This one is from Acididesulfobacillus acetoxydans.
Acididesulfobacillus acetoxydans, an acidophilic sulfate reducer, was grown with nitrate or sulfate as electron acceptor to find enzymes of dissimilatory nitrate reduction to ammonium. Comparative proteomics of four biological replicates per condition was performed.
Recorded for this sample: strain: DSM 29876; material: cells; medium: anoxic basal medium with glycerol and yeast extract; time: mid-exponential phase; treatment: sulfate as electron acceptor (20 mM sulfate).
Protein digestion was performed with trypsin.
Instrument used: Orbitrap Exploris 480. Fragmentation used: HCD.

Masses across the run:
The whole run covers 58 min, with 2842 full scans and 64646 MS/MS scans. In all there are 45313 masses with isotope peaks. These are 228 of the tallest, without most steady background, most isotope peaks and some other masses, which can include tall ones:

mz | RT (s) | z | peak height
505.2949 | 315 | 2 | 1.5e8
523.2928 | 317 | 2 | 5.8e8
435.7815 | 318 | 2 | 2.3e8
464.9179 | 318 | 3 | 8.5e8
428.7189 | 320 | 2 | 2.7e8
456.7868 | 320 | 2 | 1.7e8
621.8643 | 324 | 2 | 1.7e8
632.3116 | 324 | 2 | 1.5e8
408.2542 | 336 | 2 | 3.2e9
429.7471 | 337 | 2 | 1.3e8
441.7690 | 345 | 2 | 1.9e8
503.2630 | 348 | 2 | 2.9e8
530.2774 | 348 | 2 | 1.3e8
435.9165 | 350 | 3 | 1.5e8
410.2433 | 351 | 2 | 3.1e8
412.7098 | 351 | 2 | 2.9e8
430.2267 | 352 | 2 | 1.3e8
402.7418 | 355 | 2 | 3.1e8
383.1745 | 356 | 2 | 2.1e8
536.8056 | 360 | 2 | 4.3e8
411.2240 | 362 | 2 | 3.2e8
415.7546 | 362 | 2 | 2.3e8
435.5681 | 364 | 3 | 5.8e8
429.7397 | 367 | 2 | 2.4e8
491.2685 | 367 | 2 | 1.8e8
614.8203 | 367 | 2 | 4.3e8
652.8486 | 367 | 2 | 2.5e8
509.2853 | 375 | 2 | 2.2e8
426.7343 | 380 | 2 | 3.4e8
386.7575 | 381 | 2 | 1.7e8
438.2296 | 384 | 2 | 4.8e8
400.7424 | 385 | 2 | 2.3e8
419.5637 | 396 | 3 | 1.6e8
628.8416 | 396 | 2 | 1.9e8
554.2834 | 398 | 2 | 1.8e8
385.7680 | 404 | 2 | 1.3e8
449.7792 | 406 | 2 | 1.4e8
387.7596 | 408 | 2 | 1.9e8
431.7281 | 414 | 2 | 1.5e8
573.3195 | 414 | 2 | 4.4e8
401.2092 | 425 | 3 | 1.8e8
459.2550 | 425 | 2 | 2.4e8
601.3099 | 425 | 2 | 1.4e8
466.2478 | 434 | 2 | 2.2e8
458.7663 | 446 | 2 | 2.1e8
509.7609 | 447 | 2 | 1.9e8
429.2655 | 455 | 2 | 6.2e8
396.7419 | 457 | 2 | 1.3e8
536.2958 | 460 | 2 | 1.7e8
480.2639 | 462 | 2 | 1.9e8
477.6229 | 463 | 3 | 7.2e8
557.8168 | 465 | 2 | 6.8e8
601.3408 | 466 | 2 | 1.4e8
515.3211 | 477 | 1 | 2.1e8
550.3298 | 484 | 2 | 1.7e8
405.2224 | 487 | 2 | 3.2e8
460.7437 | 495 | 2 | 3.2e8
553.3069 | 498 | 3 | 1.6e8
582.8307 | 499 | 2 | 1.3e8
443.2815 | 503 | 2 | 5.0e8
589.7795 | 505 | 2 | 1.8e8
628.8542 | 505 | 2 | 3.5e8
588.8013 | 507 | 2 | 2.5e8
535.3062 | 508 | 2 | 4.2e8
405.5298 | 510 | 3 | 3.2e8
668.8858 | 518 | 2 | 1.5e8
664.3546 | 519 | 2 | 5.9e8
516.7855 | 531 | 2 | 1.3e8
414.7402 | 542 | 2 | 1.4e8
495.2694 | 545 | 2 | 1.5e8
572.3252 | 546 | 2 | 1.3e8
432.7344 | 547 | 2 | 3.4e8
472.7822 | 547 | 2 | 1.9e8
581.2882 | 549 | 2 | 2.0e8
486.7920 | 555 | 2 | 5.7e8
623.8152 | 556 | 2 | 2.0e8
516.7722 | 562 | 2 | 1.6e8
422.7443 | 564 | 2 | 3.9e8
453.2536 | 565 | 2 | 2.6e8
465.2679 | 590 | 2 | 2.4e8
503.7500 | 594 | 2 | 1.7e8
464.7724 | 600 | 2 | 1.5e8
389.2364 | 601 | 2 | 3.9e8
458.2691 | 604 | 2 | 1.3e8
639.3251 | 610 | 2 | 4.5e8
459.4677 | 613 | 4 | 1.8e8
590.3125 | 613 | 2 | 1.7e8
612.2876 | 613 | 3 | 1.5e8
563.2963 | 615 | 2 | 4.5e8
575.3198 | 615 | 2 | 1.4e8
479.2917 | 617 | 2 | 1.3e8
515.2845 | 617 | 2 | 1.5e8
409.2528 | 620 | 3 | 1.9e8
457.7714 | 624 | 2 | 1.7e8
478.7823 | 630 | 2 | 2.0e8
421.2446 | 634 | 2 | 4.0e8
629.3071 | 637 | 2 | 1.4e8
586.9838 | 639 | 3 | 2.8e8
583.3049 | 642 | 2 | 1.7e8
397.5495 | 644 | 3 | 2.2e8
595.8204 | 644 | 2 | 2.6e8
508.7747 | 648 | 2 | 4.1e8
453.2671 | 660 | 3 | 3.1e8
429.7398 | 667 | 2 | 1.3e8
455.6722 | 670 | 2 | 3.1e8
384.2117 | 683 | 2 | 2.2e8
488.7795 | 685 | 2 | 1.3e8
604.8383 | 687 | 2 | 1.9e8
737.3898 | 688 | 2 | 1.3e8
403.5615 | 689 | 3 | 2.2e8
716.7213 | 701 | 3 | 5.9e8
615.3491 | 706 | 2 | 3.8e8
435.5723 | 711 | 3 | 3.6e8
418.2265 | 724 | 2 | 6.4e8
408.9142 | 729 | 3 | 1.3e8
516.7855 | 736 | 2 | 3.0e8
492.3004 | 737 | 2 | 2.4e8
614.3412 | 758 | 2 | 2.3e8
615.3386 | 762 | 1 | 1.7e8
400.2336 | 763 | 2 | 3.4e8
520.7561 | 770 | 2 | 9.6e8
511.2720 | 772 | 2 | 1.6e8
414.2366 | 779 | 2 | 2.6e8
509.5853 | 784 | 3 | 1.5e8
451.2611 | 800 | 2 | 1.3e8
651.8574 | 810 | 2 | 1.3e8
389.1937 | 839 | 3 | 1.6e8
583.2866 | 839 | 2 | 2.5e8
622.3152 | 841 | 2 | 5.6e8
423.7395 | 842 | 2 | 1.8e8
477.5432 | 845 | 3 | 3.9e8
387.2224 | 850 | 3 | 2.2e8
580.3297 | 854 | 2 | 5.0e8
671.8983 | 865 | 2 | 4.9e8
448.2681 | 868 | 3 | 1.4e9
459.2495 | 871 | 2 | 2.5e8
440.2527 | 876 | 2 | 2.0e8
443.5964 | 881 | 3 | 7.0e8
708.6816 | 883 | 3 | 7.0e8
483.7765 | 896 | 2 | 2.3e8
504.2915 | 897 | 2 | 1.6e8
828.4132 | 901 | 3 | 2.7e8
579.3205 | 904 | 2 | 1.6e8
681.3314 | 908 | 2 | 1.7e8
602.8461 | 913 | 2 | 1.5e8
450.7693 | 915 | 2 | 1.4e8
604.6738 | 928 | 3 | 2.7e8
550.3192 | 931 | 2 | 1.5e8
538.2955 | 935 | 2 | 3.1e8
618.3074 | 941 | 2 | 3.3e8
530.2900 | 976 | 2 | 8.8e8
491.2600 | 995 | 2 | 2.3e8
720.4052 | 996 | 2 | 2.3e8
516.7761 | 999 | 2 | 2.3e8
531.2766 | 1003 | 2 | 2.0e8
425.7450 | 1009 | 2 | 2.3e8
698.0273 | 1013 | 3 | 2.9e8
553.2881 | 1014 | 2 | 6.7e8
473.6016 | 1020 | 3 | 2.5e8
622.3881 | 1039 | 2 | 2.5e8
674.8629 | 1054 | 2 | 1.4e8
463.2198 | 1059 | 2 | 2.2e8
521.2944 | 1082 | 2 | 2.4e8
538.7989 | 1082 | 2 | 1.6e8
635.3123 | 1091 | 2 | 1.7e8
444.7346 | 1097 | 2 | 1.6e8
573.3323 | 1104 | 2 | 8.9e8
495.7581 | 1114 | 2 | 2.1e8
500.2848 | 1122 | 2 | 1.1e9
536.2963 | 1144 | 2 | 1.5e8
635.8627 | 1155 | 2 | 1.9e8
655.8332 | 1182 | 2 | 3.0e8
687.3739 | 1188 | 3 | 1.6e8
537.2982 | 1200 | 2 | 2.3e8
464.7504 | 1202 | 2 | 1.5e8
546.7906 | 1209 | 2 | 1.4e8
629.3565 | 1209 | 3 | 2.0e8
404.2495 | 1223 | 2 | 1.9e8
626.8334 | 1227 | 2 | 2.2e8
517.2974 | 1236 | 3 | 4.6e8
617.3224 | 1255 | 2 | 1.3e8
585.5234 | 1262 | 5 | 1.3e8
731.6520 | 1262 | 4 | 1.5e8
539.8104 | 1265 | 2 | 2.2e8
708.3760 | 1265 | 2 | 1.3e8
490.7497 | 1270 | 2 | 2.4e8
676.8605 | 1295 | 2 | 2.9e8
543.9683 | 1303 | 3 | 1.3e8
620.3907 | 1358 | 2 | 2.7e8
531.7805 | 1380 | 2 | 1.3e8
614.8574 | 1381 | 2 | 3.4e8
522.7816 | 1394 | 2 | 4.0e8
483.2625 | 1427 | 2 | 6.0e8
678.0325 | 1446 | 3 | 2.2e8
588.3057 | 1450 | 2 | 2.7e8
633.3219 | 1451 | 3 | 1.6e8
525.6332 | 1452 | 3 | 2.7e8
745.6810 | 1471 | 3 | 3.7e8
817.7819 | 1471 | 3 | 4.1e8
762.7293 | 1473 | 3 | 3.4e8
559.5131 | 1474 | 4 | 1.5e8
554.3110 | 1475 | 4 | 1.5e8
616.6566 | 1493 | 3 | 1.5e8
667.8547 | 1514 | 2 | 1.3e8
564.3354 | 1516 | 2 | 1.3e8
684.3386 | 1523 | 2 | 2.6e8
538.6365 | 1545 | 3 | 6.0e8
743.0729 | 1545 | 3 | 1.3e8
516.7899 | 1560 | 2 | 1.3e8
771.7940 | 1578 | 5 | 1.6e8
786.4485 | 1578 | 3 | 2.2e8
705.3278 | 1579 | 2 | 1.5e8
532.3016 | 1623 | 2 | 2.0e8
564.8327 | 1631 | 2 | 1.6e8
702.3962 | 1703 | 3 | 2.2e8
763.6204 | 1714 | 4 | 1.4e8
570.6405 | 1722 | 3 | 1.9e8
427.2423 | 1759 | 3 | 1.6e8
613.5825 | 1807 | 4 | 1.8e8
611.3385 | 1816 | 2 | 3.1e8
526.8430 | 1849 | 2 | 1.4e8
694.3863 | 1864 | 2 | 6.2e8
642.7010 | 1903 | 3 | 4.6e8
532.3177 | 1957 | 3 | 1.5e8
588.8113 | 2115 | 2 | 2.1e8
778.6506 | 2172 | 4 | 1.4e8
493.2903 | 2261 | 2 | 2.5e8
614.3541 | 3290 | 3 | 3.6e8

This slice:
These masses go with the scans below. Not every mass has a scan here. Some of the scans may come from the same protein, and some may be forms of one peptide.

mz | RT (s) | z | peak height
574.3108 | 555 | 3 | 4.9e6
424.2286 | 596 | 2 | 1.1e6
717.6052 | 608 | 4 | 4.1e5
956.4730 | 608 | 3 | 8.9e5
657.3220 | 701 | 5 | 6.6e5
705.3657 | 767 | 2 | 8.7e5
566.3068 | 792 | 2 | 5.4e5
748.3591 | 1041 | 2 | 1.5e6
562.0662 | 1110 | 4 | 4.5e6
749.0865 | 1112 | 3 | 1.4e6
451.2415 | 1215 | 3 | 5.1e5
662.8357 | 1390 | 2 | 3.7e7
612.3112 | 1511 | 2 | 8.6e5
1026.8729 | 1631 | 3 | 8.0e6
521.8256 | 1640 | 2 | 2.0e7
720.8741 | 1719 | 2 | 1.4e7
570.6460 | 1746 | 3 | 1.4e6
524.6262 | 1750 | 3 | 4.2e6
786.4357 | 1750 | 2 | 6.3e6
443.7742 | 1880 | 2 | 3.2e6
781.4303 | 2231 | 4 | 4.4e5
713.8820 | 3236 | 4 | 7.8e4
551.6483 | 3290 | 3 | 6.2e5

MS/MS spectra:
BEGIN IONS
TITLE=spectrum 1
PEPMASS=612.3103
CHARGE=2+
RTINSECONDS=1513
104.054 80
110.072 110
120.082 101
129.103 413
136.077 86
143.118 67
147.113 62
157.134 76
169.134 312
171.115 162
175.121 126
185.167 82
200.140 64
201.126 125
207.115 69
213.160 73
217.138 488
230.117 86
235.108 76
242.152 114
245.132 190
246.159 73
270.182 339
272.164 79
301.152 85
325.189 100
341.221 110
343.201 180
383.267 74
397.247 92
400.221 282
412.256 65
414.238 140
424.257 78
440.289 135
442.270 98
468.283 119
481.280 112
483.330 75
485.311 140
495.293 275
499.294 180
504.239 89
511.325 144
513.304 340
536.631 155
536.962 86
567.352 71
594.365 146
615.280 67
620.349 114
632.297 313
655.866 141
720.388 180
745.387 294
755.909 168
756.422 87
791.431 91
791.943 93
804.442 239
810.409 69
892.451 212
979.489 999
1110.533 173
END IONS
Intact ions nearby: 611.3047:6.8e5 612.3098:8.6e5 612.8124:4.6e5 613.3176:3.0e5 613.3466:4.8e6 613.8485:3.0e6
Putative IDs:
  IMSFIQEEAR	confident, 99%
Fragment annotation: 175.121 -> y1; 246.159 -> y2; 504.239 -> y4; 632.297 -> y5; 745.387 -> y6; 892.451 -> y7; 979.489 -> y8; 1110.533 -> y9; 245.132 -> b2; 720.388 -> b6; 615.280 -> y5-17; 217.138 -> a2; 104.054 -> imm M; 120.082 -> imm F

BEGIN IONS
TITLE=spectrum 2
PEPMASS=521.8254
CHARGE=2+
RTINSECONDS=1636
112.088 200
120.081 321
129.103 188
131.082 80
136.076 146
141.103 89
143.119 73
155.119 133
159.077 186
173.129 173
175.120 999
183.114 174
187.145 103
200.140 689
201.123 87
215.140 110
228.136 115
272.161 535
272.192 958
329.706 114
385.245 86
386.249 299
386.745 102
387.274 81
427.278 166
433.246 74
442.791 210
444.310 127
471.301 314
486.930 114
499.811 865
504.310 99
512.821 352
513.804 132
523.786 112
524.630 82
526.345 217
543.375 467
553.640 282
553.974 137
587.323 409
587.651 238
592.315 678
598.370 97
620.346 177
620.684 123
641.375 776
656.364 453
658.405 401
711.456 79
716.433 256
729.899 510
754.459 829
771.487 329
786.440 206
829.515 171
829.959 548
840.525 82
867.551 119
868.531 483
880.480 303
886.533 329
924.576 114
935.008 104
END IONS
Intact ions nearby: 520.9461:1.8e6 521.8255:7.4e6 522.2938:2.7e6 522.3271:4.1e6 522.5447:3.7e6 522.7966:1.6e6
Putative IDs:
  TGILDVLRR	confident, 99%
Fragment annotation: 175.120 -> y1; 444.310 -> y3; 543.375 -> y4; 272.192 -> y4(2+); 658.405 -> y5; 329.706 -> y5(2+); 771.487 -> y6; 386.249 -> y6(2+); 442.791 -> y7(2+); 471.301 -> y8(2+); 159.077 -> b2; 272.161 -> b3; 385.245 -> b4; 868.531 -> b8; 427.278 -> y3-17; 526.345 -> y4-17; 641.375 -> y5-17; 754.459 -> y6-17; 867.551 -> y7-17; 924.576 -> y8-17; 131.082 -> a2; 512.821 -> precursor-18(2+); 112.088 -> imm R-17

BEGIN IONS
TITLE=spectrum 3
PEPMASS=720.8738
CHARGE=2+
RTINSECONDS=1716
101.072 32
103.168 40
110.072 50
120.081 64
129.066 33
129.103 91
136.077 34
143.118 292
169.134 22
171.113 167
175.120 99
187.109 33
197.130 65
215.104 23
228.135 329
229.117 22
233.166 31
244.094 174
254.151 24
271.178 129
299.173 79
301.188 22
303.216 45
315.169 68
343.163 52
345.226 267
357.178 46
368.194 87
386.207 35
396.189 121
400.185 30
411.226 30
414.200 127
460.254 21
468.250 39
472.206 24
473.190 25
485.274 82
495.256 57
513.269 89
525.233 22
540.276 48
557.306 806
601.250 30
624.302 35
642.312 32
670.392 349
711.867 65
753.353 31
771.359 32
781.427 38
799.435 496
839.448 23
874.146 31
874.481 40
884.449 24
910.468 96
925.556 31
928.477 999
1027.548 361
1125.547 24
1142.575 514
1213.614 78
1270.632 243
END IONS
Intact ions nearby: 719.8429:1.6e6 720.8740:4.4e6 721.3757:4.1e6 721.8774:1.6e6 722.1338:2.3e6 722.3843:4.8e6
Putative IDs:
  GLGADVEELPDGLR	confident, 99%
Fragment annotation: 175.120 -> y1; 345.226 -> y3; 460.254 -> y4; 557.306 -> y5; 670.392 -> y6; 799.435 -> y7; 928.477 -> y8; 1027.548 -> y9; 1142.575 -> y10; 1213.614 -> y11; 1270.632 -> y12; 171.113 -> b2; 228.135 -> b3; 299.173 -> b4; 414.200 -> b5; 513.269 -> b6; 642.312 -> b7; 771.359 -> b8; 271.178 -> y2-17; 540.276 -> y5-17; 781.427 -> y7-18; 910.468 -> y8-18; 1125.547 -> y10-17; 396.189 -> b5-18; 495.256 -> b6-18; 624.302 -> b7-18; 143.118 -> a2; 386.207 -> a5; 485.274 -> a6; 711.867 -> precursor-18(2+); 101.072 -> GA-28 internal; 129.066 -> GA internal; 187.109 -> DV-28 internal; 215.104 -> DV internal; 244.094 -> GAD internal; 343.163 -> GADV internal; 357.178 -> LGAD internal; 473.190 -> DVEE internal

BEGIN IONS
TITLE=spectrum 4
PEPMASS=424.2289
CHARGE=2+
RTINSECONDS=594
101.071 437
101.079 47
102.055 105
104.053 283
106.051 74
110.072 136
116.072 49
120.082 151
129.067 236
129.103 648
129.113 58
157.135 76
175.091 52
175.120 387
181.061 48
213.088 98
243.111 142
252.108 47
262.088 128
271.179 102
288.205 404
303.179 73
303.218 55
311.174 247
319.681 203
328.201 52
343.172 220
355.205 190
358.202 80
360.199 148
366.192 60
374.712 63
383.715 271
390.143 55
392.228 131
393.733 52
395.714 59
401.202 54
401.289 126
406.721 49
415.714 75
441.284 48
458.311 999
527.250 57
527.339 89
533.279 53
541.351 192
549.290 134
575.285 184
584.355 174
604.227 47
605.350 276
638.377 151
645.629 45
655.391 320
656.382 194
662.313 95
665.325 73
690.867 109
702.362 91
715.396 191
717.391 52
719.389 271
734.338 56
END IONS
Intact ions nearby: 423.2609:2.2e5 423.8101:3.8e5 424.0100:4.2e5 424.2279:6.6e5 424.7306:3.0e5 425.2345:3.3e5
Putative IDs:
  GANM(ox)GILR	confident, 99%
Fragment annotation: 175.120 -> y1; 288.205 -> y2; 401.289 -> y3; 458.311 -> y4; 605.350 -> y5; 303.179 -> y5(2+); 719.389 -> y6; 360.199 -> y6(2+); 395.714 -> y7(2+); 129.067 -> b2; 243.111 -> b3; 390.143 -> b4; 271.179 -> y2-17; 441.284 -> y4-17; 541.351 -> y5-64; 655.391 -> y6-64; 702.362 -> y6-17; 328.201 -> y6-64(2+); 101.071 -> a2; 392.228 -> precursor-64(2+); 415.714 -> precursor-17(2+); 262.088 -> NM(ox) internal; 104.053 -> imm M; 129.113 -> imm R

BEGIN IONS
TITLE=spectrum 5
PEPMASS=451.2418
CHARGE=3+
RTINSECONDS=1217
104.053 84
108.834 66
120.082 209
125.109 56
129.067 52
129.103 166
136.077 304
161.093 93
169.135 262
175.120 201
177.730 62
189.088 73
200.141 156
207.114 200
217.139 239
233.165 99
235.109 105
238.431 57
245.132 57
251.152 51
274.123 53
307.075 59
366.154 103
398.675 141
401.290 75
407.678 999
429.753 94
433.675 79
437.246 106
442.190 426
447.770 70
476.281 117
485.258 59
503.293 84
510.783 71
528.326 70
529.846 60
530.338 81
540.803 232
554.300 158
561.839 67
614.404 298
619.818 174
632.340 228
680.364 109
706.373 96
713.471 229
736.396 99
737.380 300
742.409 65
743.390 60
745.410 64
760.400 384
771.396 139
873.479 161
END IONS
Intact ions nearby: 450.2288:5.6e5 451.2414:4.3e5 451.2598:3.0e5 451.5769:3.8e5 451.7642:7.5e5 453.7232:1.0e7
Relative to scan 1, the neutral mass is about 128.10 Da heavier. Recurring here: that scan's b2. Shifted by that mass: scan 1's y4 to 632.340 (y5 here), y5 to 760.400 (y6 here), y6 to 873.479 (y7 here).
Putative IDs:
  IMSFIQEEARK	confident, 99%
Fragment annotation: 503.293 -> y4; 632.340 -> y5; 760.400 -> y6; 873.479 -> y7; 437.246 -> y7(2+); 510.783 -> y8(2+); 554.300 -> y9(2+); 619.818 -> y10(2+); 245.132 -> b2; 129.103 -> y1-18; 217.139 -> a2; 104.053 -> imm M; 120.082 -> imm F

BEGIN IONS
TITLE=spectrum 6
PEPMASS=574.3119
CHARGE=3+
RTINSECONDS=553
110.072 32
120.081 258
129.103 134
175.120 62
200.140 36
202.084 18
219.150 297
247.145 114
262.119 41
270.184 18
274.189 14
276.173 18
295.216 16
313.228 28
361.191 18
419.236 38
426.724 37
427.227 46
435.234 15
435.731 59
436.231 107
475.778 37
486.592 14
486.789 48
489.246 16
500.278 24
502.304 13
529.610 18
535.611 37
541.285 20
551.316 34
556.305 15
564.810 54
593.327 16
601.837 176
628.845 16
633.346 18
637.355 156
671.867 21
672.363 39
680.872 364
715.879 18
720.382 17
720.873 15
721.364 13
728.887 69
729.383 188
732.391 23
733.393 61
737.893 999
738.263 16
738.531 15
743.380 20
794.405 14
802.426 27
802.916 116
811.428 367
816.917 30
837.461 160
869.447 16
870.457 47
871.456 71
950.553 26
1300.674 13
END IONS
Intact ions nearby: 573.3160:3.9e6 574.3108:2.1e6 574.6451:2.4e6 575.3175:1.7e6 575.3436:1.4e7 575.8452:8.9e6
Putative IDs:
  VFNSATEAVKQGGTRR	confident, 99%
Fragment annotation: 175.120 -> y1; 486.789 -> y9(2+); 551.316 -> y10(2+); 601.837 -> y11(2+); 637.355 -> y12(2+); 680.872 -> y13(2+); 737.893 -> y14(2+); 811.428 -> y15(2+); 541.285 -> y15(3+); 247.145 -> b2; 361.191 -> b3; 593.327 -> y11-17(2+); 628.845 -> y12-17(2+); 671.867 -> y13-18(2+); 672.363 -> y13-17(2+); 728.887 -> y14-18(2+); 729.383 -> y14-17(2+); 802.426 -> y15-18(2+); 802.916 -> y15-17(2+); 219.150 -> a2; 202.084 -> NS internal; 262.119 -> FN internal; 120.081 -> imm F

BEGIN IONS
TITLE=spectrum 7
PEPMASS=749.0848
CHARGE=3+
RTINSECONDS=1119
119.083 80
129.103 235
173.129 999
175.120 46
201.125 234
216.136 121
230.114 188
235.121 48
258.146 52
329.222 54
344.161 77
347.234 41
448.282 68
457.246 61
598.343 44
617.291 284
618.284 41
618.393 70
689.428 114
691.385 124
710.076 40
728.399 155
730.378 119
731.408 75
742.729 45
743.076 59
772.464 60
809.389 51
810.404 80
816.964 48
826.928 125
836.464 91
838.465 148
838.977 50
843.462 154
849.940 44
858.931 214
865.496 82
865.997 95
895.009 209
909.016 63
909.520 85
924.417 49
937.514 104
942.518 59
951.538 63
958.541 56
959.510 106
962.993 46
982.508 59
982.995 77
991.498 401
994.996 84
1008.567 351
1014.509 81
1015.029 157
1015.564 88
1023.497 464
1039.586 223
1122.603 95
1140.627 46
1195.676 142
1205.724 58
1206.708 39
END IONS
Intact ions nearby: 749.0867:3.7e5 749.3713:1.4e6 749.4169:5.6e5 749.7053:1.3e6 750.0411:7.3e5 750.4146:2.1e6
Putative IDs:
  TQNIINTHKPEKLPDEVLR	fairly confident, 90%
Fragment annotation: 175.120 -> y1; 728.399 -> y6; 1195.676 -> y10; 598.343 -> y10(2+); 838.465 -> y14(2+); 895.009 -> y15(2+); 951.538 -> y16(2+); 1008.567 -> y17(2+); 230.114 -> b2; 344.161 -> b3; 457.246 -> b4; 743.076 -> precursor-18(3+)
Likely interfering peptide: SLGSANPHNM(ox)VNATM(ox)AGLTSLK, 3+, precursor 749.37. Ions: 201.125 -> b2; 258.146 -> b3; 448.282 -> y4; 689.428 -> y7; 836.464 -> y8; 937.514 -> y9

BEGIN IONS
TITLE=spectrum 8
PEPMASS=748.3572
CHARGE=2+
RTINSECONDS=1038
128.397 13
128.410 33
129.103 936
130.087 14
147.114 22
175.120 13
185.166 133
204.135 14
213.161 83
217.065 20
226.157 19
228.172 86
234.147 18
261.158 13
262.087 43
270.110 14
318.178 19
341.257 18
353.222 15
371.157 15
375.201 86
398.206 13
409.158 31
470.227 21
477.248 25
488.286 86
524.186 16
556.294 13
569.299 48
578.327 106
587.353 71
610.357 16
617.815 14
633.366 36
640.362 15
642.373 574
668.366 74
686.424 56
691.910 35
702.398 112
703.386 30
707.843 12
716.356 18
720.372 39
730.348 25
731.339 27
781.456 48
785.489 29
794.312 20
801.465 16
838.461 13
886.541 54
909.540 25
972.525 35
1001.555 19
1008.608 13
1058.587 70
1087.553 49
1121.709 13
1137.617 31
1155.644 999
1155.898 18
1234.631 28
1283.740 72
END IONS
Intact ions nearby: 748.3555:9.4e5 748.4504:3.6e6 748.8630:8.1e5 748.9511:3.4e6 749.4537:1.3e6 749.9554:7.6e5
Putative IDs:
  M(ox)NFDGNVPKGWSK	fairly confident, 90%
Fragment annotation: 147.114 -> y1; 234.147 -> y2; 477.248 -> y4; 702.398 -> y6; 801.465 -> y7; 972.525 -> y9; 1087.553 -> y10; 1234.631 -> y11; 617.815 -> y11(2+); 262.087 -> b2; 409.158 -> b3; 524.186 -> b4; 794.312 -> b7; 129.103 -> y1-18; 130.087 -> y1-17; 716.356 -> precursor-64(2+)
Likely interfering peptide: IVKPGDTVVVIGGGGK, 2+, precursor 748.45. Ions: 204.135 -> y2; 213.161 -> b2; 261.158 -> y3; 318.178 -> y4; 341.257 -> b3; 375.201 -> y5; 488.286 -> y6; 587.353 -> y7; 610.357 -> b6; 686.424 -> y8; 785.489 -> y9; 886.541 -> y10; 909.540 -> b9; 1008.608 -> b10; 1058.587 -> y12; 1155.644 -> y13; 1283.740 -> y14

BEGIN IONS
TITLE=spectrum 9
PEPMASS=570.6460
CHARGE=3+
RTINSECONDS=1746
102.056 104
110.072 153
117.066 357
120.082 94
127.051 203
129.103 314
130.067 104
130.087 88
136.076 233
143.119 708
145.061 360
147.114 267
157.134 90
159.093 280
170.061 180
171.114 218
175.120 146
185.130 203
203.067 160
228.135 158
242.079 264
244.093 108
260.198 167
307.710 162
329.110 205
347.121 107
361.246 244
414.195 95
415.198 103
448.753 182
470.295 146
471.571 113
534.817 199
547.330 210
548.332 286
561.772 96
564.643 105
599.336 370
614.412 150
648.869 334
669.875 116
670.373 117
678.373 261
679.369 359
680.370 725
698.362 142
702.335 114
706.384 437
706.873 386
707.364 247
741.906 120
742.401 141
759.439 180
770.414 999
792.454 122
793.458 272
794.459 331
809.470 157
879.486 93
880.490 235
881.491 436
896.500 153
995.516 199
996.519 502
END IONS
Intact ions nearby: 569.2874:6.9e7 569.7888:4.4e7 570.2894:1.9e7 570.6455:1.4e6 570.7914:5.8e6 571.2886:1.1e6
Against scan 3, this peptide measures about 269.18 Da heavier. The peaks in common include that scan's b2, b3 and y1. Moved by the same mass: scan 3's y3 to 614.412 (y5 here).
Putative IDs:
  GLGADVEELPDGLRIR	confident, 99%
Fragment annotation: 175.120 -> y1; 614.412 -> y5; 307.710 -> y5(2+); 470.295 -> y8(2+); 534.817 -> y9(2+); 599.336 -> y10(2+); 648.869 -> y11(2+); 706.384 -> y12(2+); 741.906 -> y13(2+); 770.414 -> y14(2+); 171.114 -> b2; 228.135 -> b3; 809.470 -> y7-17; 143.119 -> a2; 564.643 -> precursor-18(3+); 244.093 -> GAD internal; 102.056 -> imm E; 742.401 -> y13(2+) iso1

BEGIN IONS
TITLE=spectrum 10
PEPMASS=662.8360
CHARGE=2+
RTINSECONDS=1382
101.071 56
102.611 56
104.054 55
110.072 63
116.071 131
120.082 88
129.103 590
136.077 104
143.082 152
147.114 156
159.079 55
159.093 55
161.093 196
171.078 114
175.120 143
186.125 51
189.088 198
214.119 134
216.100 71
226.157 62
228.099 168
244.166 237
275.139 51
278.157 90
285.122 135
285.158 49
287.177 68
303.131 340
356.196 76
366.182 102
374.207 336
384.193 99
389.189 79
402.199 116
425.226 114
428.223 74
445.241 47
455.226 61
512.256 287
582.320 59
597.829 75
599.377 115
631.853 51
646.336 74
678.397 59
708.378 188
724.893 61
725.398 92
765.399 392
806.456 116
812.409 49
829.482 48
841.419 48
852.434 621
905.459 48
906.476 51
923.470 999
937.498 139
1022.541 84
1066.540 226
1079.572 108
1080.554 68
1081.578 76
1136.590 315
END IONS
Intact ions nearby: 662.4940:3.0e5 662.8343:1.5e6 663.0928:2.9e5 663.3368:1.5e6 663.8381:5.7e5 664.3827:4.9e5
Putative IDs:
  STGGVASGPVSFMK	confident, 99%
Fragment annotation: 147.114 -> y1; 278.157 -> y2; 425.226 -> y3; 512.256 -> y4; 708.378 -> y6; 765.399 -> y7; 852.434 -> y8; 923.470 -> y9; 1022.541 -> y10; 1136.590 -> y12; 189.088 -> b2; 303.131 -> b4; 402.199 -> b5; 129.103 -> y1-18; 905.459 -> y9-18; 171.078 -> b2-18; 228.099 -> b3-18; 285.122 -> b4-18; 384.193 -> b5-18; 455.226 -> b6-18; 161.093 -> a2; 275.139 -> a4; 374.207 -> a5; 159.079 -> TG internal; 214.119 -> GGV internal; 216.100 -> TGG internal; 285.158 -> GGVA internal; 104.054 -> imm M; 120.082 -> imm F

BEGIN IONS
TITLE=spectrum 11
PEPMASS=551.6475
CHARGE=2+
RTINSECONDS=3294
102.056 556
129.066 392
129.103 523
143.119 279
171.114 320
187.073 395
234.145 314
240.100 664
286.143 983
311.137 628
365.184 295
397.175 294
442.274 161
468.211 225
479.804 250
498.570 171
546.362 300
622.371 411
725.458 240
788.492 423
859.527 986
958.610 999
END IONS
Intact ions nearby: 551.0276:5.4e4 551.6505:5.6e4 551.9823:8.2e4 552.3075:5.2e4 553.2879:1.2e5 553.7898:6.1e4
Putative IDs: not identified

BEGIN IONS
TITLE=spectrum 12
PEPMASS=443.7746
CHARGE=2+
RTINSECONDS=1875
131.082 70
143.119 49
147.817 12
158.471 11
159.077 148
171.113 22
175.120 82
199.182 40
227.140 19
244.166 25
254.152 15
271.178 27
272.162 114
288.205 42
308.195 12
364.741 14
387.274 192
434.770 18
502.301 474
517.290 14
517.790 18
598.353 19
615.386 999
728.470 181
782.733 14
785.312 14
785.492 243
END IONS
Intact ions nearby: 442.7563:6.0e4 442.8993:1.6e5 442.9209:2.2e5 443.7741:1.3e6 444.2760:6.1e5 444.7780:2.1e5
Compared with scan 2, the neutral mass is about 156.10 Da lighter. Recurring here: scan 2's b2, b3 and y1. Shifted by that mass, divided by the ion's charge: that scan's y3 to 288.205 (y2 here), y4 to 387.274 (y3 here), y5 to 502.301 (y4 here), y6 to 615.386 (y5 here), y6(2+) to 308.195 (y5(2+) here).
Putative IDs:
  TGILDVLR	confident, 99%
Fragment annotation: 175.120 -> y1; 288.205 -> y2; 387.274 -> y3; 502.301 -> y4; 615.386 -> y5; 308.195 -> y5(2+); 728.470 -> y6; 364.741 -> y6(2+); 785.492 -> y7; 159.077 -> b2; 272.162 -> b3; 271.178 -> y2-17; 254.152 -> b3-18; 131.082 -> a2; 244.166 -> a3; 434.770 -> precursor-18(2+); 143.119 -> GI-28 internal; 171.113 -> GI internal

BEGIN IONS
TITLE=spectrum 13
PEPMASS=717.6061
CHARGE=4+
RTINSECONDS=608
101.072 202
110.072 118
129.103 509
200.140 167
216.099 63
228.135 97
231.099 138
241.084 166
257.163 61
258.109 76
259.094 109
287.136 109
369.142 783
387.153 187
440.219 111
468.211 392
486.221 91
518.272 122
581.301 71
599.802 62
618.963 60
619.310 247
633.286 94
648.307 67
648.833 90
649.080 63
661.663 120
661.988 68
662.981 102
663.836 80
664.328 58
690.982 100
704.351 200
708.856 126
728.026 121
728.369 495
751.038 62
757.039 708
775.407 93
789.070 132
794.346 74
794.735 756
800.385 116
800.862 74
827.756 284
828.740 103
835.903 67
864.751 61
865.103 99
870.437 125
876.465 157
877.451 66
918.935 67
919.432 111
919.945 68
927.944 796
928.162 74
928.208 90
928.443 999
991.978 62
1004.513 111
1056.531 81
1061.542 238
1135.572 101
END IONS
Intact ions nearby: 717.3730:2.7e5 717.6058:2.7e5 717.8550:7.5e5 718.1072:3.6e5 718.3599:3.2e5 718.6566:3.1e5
Putative IDs:
  EEQVLSAGAKPSAGSEAGHGQTGVTGSQAR	confident, 99%
Fragment annotation: 518.272 -> y5; 619.310 -> y6; 775.407 -> y8; 876.465 -> y9; 1004.513 -> y10; 1061.542 -> y11; 599.802 -> y12(2+); 663.836 -> y14(2+); 800.385 -> y17(2+); 835.903 -> y18(2+); 927.944 -> y20(2+); 618.963 -> y20(3+); 991.978 -> y21(2+); 661.663 -> y21(3+); 704.351 -> y23(3+); 728.026 -> y24(3+); 757.039 -> y25(3+); 794.735 -> y26(3+); 827.756 -> y27(3+); 870.437 -> y28(3+); 259.094 -> b2; 387.153 -> b3; 486.221 -> b4; 918.935 -> y20-18(2+); 919.432 -> y20-17(2+); 241.084 -> b2-18; 369.142 -> b3-18; 468.211 -> b4-18; 581.301 -> b5-18; 231.099 -> a2; 200.140 -> AK internal; 216.099 -> SQ internal; 228.135 -> QV internal; 257.163 -> GAK internal; 258.109 -> EQ internal; 287.136 -> GQT internal; 101.072 -> imm Q; 110.072 -> imm H; 928.443 -> y20(2+) iso1

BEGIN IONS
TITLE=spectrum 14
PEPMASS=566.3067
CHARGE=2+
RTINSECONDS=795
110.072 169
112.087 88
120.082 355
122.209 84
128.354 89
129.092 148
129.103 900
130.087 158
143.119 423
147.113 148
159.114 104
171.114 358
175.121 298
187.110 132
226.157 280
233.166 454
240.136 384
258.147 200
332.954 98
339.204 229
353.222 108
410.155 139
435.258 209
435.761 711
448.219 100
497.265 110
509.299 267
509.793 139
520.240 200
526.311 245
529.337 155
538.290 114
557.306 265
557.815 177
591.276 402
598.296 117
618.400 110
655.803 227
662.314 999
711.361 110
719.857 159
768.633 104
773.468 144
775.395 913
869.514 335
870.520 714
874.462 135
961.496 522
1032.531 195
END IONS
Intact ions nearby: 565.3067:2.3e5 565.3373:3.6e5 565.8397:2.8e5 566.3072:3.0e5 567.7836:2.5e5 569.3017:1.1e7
Putative IDs:
  VASVIAASEER	confident, 99%
Fragment annotation: 175.121 -> y1; 520.240 -> y4; 591.276 -> y5; 662.314 -> y6; 775.395 -> y7; 874.462 -> y8; 961.496 -> y9; 1032.531 -> y10; 171.114 -> b2; 258.147 -> b3; 240.136 -> b3-18; 339.204 -> b4-18; 143.119 -> a2; 557.306 -> precursor-18(2+); 159.114 -> SV-28 internal; 187.110 -> SV internal; 112.087 -> imm R-17

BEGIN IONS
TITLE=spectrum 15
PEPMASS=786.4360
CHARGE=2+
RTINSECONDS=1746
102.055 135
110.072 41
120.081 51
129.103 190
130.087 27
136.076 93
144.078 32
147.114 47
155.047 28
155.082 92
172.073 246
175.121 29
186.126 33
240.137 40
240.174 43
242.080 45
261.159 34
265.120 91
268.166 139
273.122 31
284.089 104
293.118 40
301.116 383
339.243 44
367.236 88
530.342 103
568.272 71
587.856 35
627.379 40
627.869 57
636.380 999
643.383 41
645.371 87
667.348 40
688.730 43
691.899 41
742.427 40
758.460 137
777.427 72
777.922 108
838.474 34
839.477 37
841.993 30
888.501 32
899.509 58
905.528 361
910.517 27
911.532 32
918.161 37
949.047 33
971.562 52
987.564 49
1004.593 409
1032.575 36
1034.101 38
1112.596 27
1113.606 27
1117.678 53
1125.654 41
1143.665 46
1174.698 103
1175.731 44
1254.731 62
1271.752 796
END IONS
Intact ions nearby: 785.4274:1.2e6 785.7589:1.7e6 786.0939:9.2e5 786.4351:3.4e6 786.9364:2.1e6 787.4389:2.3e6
Putative IDs:
  NGEPGIVFLDRLNK	confident, 99%
Fragment annotation: 147.114 -> y1; 261.159 -> y2; 530.342 -> y4; 645.371 -> y5; 758.460 -> y6; 905.528 -> y7; 1004.593 -> y8; 1117.678 -> y9; 1174.698 -> y10; 587.856 -> y10(2+); 1271.752 -> y11; 636.380 -> y11(2+); 172.073 -> b2; 301.116 -> b3; 568.272 -> b6; 667.348 -> b7; 129.103 -> y1-18; 130.087 -> y1-17; 888.501 -> y7-17; 987.564 -> y8-17; 1254.731 -> y11-17; 627.379 -> y11-18(2+); 627.869 -> y11-17(2+); 691.899 -> y12-18(2+); 155.047 -> b2-17; 284.089 -> b3-17; 144.078 -> a2; 273.122 -> a3; 777.427 -> precursor-18(2+); 777.922 -> precursor-17(2+); 155.082 -> PG internal; 268.166 -> PGI internal; 367.236 -> PGIV internal; 102.055 -> imm E; 120.081 -> imm F

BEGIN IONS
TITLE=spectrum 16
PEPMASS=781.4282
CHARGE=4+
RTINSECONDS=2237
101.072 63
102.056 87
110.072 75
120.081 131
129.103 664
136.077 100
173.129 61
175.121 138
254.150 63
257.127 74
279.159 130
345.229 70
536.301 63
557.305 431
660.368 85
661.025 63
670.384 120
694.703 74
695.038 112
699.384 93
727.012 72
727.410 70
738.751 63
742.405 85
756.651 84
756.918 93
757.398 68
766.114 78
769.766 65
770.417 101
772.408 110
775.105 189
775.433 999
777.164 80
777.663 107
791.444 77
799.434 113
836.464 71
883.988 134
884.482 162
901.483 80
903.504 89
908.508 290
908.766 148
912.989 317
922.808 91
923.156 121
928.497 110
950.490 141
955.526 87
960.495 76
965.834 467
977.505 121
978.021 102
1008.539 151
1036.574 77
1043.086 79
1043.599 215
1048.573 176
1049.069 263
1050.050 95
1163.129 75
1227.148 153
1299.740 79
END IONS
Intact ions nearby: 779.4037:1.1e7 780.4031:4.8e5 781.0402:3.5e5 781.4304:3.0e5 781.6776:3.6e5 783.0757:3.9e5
Against scan 3, this peptide measures about 1681.95 Da heavier. Shared peaks include that scan's y1, y3, y5, y6, y7 and y8.
Putative IDs:
  VKETDRIQTVADGLRGLGADVEELPDGLR	fairly confident, 90%
Fragment annotation: 175.121 -> y1; 345.229 -> y3; 557.305 -> y5; 279.159 -> y5(2+); 670.384 -> y6; 799.434 -> y7; 928.497 -> y8; 883.988 -> y17(2+); 922.808 -> y26(3+); 965.834 -> y27(3+); 1008.539 -> y28(3+); 756.651 -> y28(4+); 536.301 -> b9(2+); 955.526 -> b18(2+); 661.025 -> b19(3+); 1048.573 -> b20(2+); 699.384 -> b20(3+); 775.433 -> b22(3+); 1227.148 -> b23(2+); 777.164 -> precursor-17(4+); 101.072 -> imm Q; 102.056 -> imm E; 884.482 -> y17(2+) iso1; 1049.069 -> b20(2+) iso1

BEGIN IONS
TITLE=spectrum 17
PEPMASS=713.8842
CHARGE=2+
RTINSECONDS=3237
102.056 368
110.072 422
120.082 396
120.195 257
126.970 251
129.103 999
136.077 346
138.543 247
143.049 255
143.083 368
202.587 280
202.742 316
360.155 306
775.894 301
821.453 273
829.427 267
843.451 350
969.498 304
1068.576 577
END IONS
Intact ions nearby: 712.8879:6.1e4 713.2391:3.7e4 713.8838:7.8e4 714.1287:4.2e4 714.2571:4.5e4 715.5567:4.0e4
Putative IDs: unidentified

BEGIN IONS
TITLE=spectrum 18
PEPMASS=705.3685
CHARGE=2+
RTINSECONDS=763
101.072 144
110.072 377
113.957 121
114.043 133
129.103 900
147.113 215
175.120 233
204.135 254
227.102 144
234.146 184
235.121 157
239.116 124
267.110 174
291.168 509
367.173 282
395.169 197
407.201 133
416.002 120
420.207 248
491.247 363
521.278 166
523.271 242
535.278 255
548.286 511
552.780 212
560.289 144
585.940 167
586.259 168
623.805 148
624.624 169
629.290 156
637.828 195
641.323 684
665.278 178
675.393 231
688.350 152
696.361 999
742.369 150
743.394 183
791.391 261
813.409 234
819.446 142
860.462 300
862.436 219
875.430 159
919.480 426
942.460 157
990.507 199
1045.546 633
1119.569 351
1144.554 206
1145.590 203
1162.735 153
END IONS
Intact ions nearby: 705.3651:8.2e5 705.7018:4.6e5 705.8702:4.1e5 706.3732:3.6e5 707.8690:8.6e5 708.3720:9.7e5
Putative IDs:
  LRYDGWKAEGSK	confident, 99%
Fragment annotation: 147.113 -> y1; 234.146 -> y2; 291.168 -> y3; 420.207 -> y4; 491.247 -> y5; 862.436 -> y8; 548.286 -> b4; 791.391 -> b6; 919.480 -> b7; 990.507 -> b8; 1119.569 -> b9; 560.289 -> b9(2+); 129.103 -> y1-18; 623.805 -> b11-17(2+); 696.361 -> precursor-18(2+)

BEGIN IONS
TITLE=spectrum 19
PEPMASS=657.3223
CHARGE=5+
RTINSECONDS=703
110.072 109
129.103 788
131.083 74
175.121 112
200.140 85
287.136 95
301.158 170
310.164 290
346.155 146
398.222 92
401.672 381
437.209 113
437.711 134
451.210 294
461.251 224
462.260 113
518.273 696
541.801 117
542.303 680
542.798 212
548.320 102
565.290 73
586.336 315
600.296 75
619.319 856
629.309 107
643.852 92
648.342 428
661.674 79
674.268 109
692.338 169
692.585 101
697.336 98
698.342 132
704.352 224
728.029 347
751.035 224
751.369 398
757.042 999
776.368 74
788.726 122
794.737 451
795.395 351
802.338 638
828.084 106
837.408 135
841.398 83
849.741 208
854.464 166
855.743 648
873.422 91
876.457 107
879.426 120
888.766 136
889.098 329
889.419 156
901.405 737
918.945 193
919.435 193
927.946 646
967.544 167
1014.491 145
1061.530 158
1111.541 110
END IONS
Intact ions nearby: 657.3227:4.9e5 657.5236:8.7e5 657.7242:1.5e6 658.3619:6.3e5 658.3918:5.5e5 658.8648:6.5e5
Against scan 13, this peptide measures about 415.18 Da heavier. The peaks in common include scan 13's y9, y11, y20(2+), y21(3+), y23(3+), y24(3+), y25(3+) and y26(3+). Moved by the same mass: that scan's b3 to 802.338 (b7 here), b4 to 901.405 (b8 here).
Putative IDs:
  DGSREEQVLSAGAKPSAGSEAGHGQTGVTGSQAR	fairly confident, 90%
Fragment annotation: 175.121 -> y1; 461.251 -> y4; 518.273 -> y5; 619.319 -> y6; 310.164 -> y6(2+); 876.457 -> y9; 1061.530 -> y11; 879.426 -> y19(2+); 927.946 -> y20(2+); 661.674 -> y21(3+); 704.352 -> y23(3+); 728.029 -> y24(3+); 757.042 -> y25(3+); 794.737 -> y26(3+); 802.338 -> b7; 401.672 -> b7(2+); 901.405 -> b8; 451.210 -> b8(2+); 1014.491 -> b9; 1111.541 -> b23(2+); 855.743 -> b27(3+); 888.766 -> b28(3+); 301.158 -> y6-18(2+); 918.945 -> y20-18(2+); 919.435 -> y20-17(2+); 200.140 -> AK internal; 287.136 -> GQT internal; 110.072 -> imm H; 889.098 -> b28(3+) iso1

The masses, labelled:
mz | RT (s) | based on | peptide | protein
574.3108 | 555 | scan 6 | VFNSATEAVKQGGTRR | Ribonucleoside-diphosphate reductase (A0A8S0VVS0)
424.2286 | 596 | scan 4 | GANM(ox)GILR | Ribonucleoside-diphosphate reductase (A0A8S0VVS0)
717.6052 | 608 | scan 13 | EEQVLSAGAKPSAGSEAGHGQTGVTGSQAR | Ribonucleoside-diphosphate reductase (A0A8S0VVS0)
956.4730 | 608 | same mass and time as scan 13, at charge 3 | EEQVLSAGAKPSAGSEAGHGQTGVTGSQAR | Ribonucleoside-diphosphate reductase (A0A8S0VVS0)
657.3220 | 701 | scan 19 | DGSREEQVLSAGAKPSAGSEAGHGQTGVTGSQAR | Ribonucleoside-diphosphate reductase (A0A8S0VVS0)
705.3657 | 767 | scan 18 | LRYDGWKAEGSK | Trimethylamine methyltransferase MttB (A0A8S0VWA2)
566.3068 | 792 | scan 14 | VASVIAASEER | Ribonucleoside-diphosphate reductase (A0A8S0VVS0)
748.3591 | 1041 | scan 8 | M(ox)NFDGNVPKGWSK | Ribonucleoside-diphosphate reductase (A0A8S0VVS0)
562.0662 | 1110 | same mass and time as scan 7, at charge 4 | TQNIINTHKPEKLPDEVLR | Trimethylamine methyltransferase MttB (A0A8S0VWA2)
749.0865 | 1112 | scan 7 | TQNIINTHKPEKLPDEVLR | Trimethylamine methyltransferase MttB (A0A8S0VWA2)
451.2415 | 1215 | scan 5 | IMSFIQEEARK | Ribonucleoside-diphosphate reductase (A0A8S0VVS0)
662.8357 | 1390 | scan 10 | STGGVASGPVSFMK | Ribonucleoside-diphosphate reductase (A0A8S0VVS0)
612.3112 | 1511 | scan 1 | IMSFIQEEAR | Ribonucleoside-diphosphate reductase (A0A8S0VVS0)
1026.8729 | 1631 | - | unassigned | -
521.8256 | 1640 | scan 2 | TGILDVLRR | aroA
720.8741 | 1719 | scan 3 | GLGADVEELPDGLR | aroA
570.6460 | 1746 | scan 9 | GLGADVEELPDGLRIR | aroA
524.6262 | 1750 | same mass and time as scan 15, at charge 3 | NGEPGIVFLDRLNK | Ribonucleoside-diphosphate reductase (A0A8S0VVS0)
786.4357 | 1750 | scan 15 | NGEPGIVFLDRLNK | Ribonucleoside-diphosphate reductase (A0A8S0VVS0)
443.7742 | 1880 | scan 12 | TGILDVLR | aroA
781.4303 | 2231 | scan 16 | VKETDRIQTVADGLRGLGADVEELPDGLR | aroA
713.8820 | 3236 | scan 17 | unassigned | -
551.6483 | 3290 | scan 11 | unassigned | -

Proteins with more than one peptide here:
- Scans 1, 4, 5, 6, 8, 10, 13, 14, 15 and 19: 10 peptides of Ribonucleoside-diphosphate reductase (DEACI_0682, A0A8S0VVS0). These scans cover residues 1-13, 47-57, 146-183, 255-268, 751-761 and 935-968 of its 1198 residues.
- Scans 2, 3, 9, 12 and 16: 5 peptides of 3-phosphoshikimate 1-carboxyvinyltransferase (aroA, A0A8S0W8S4). These scans cover residues 264-272 and 341-371 of its 429 residues.
- Scans 7 and 18: 2 peptides of Trimethylamine methyltransferase MttB (DEACI_1266, A0A8S0VWA2). These scans cover residues 434-445 and 455-473 of its 493 residues.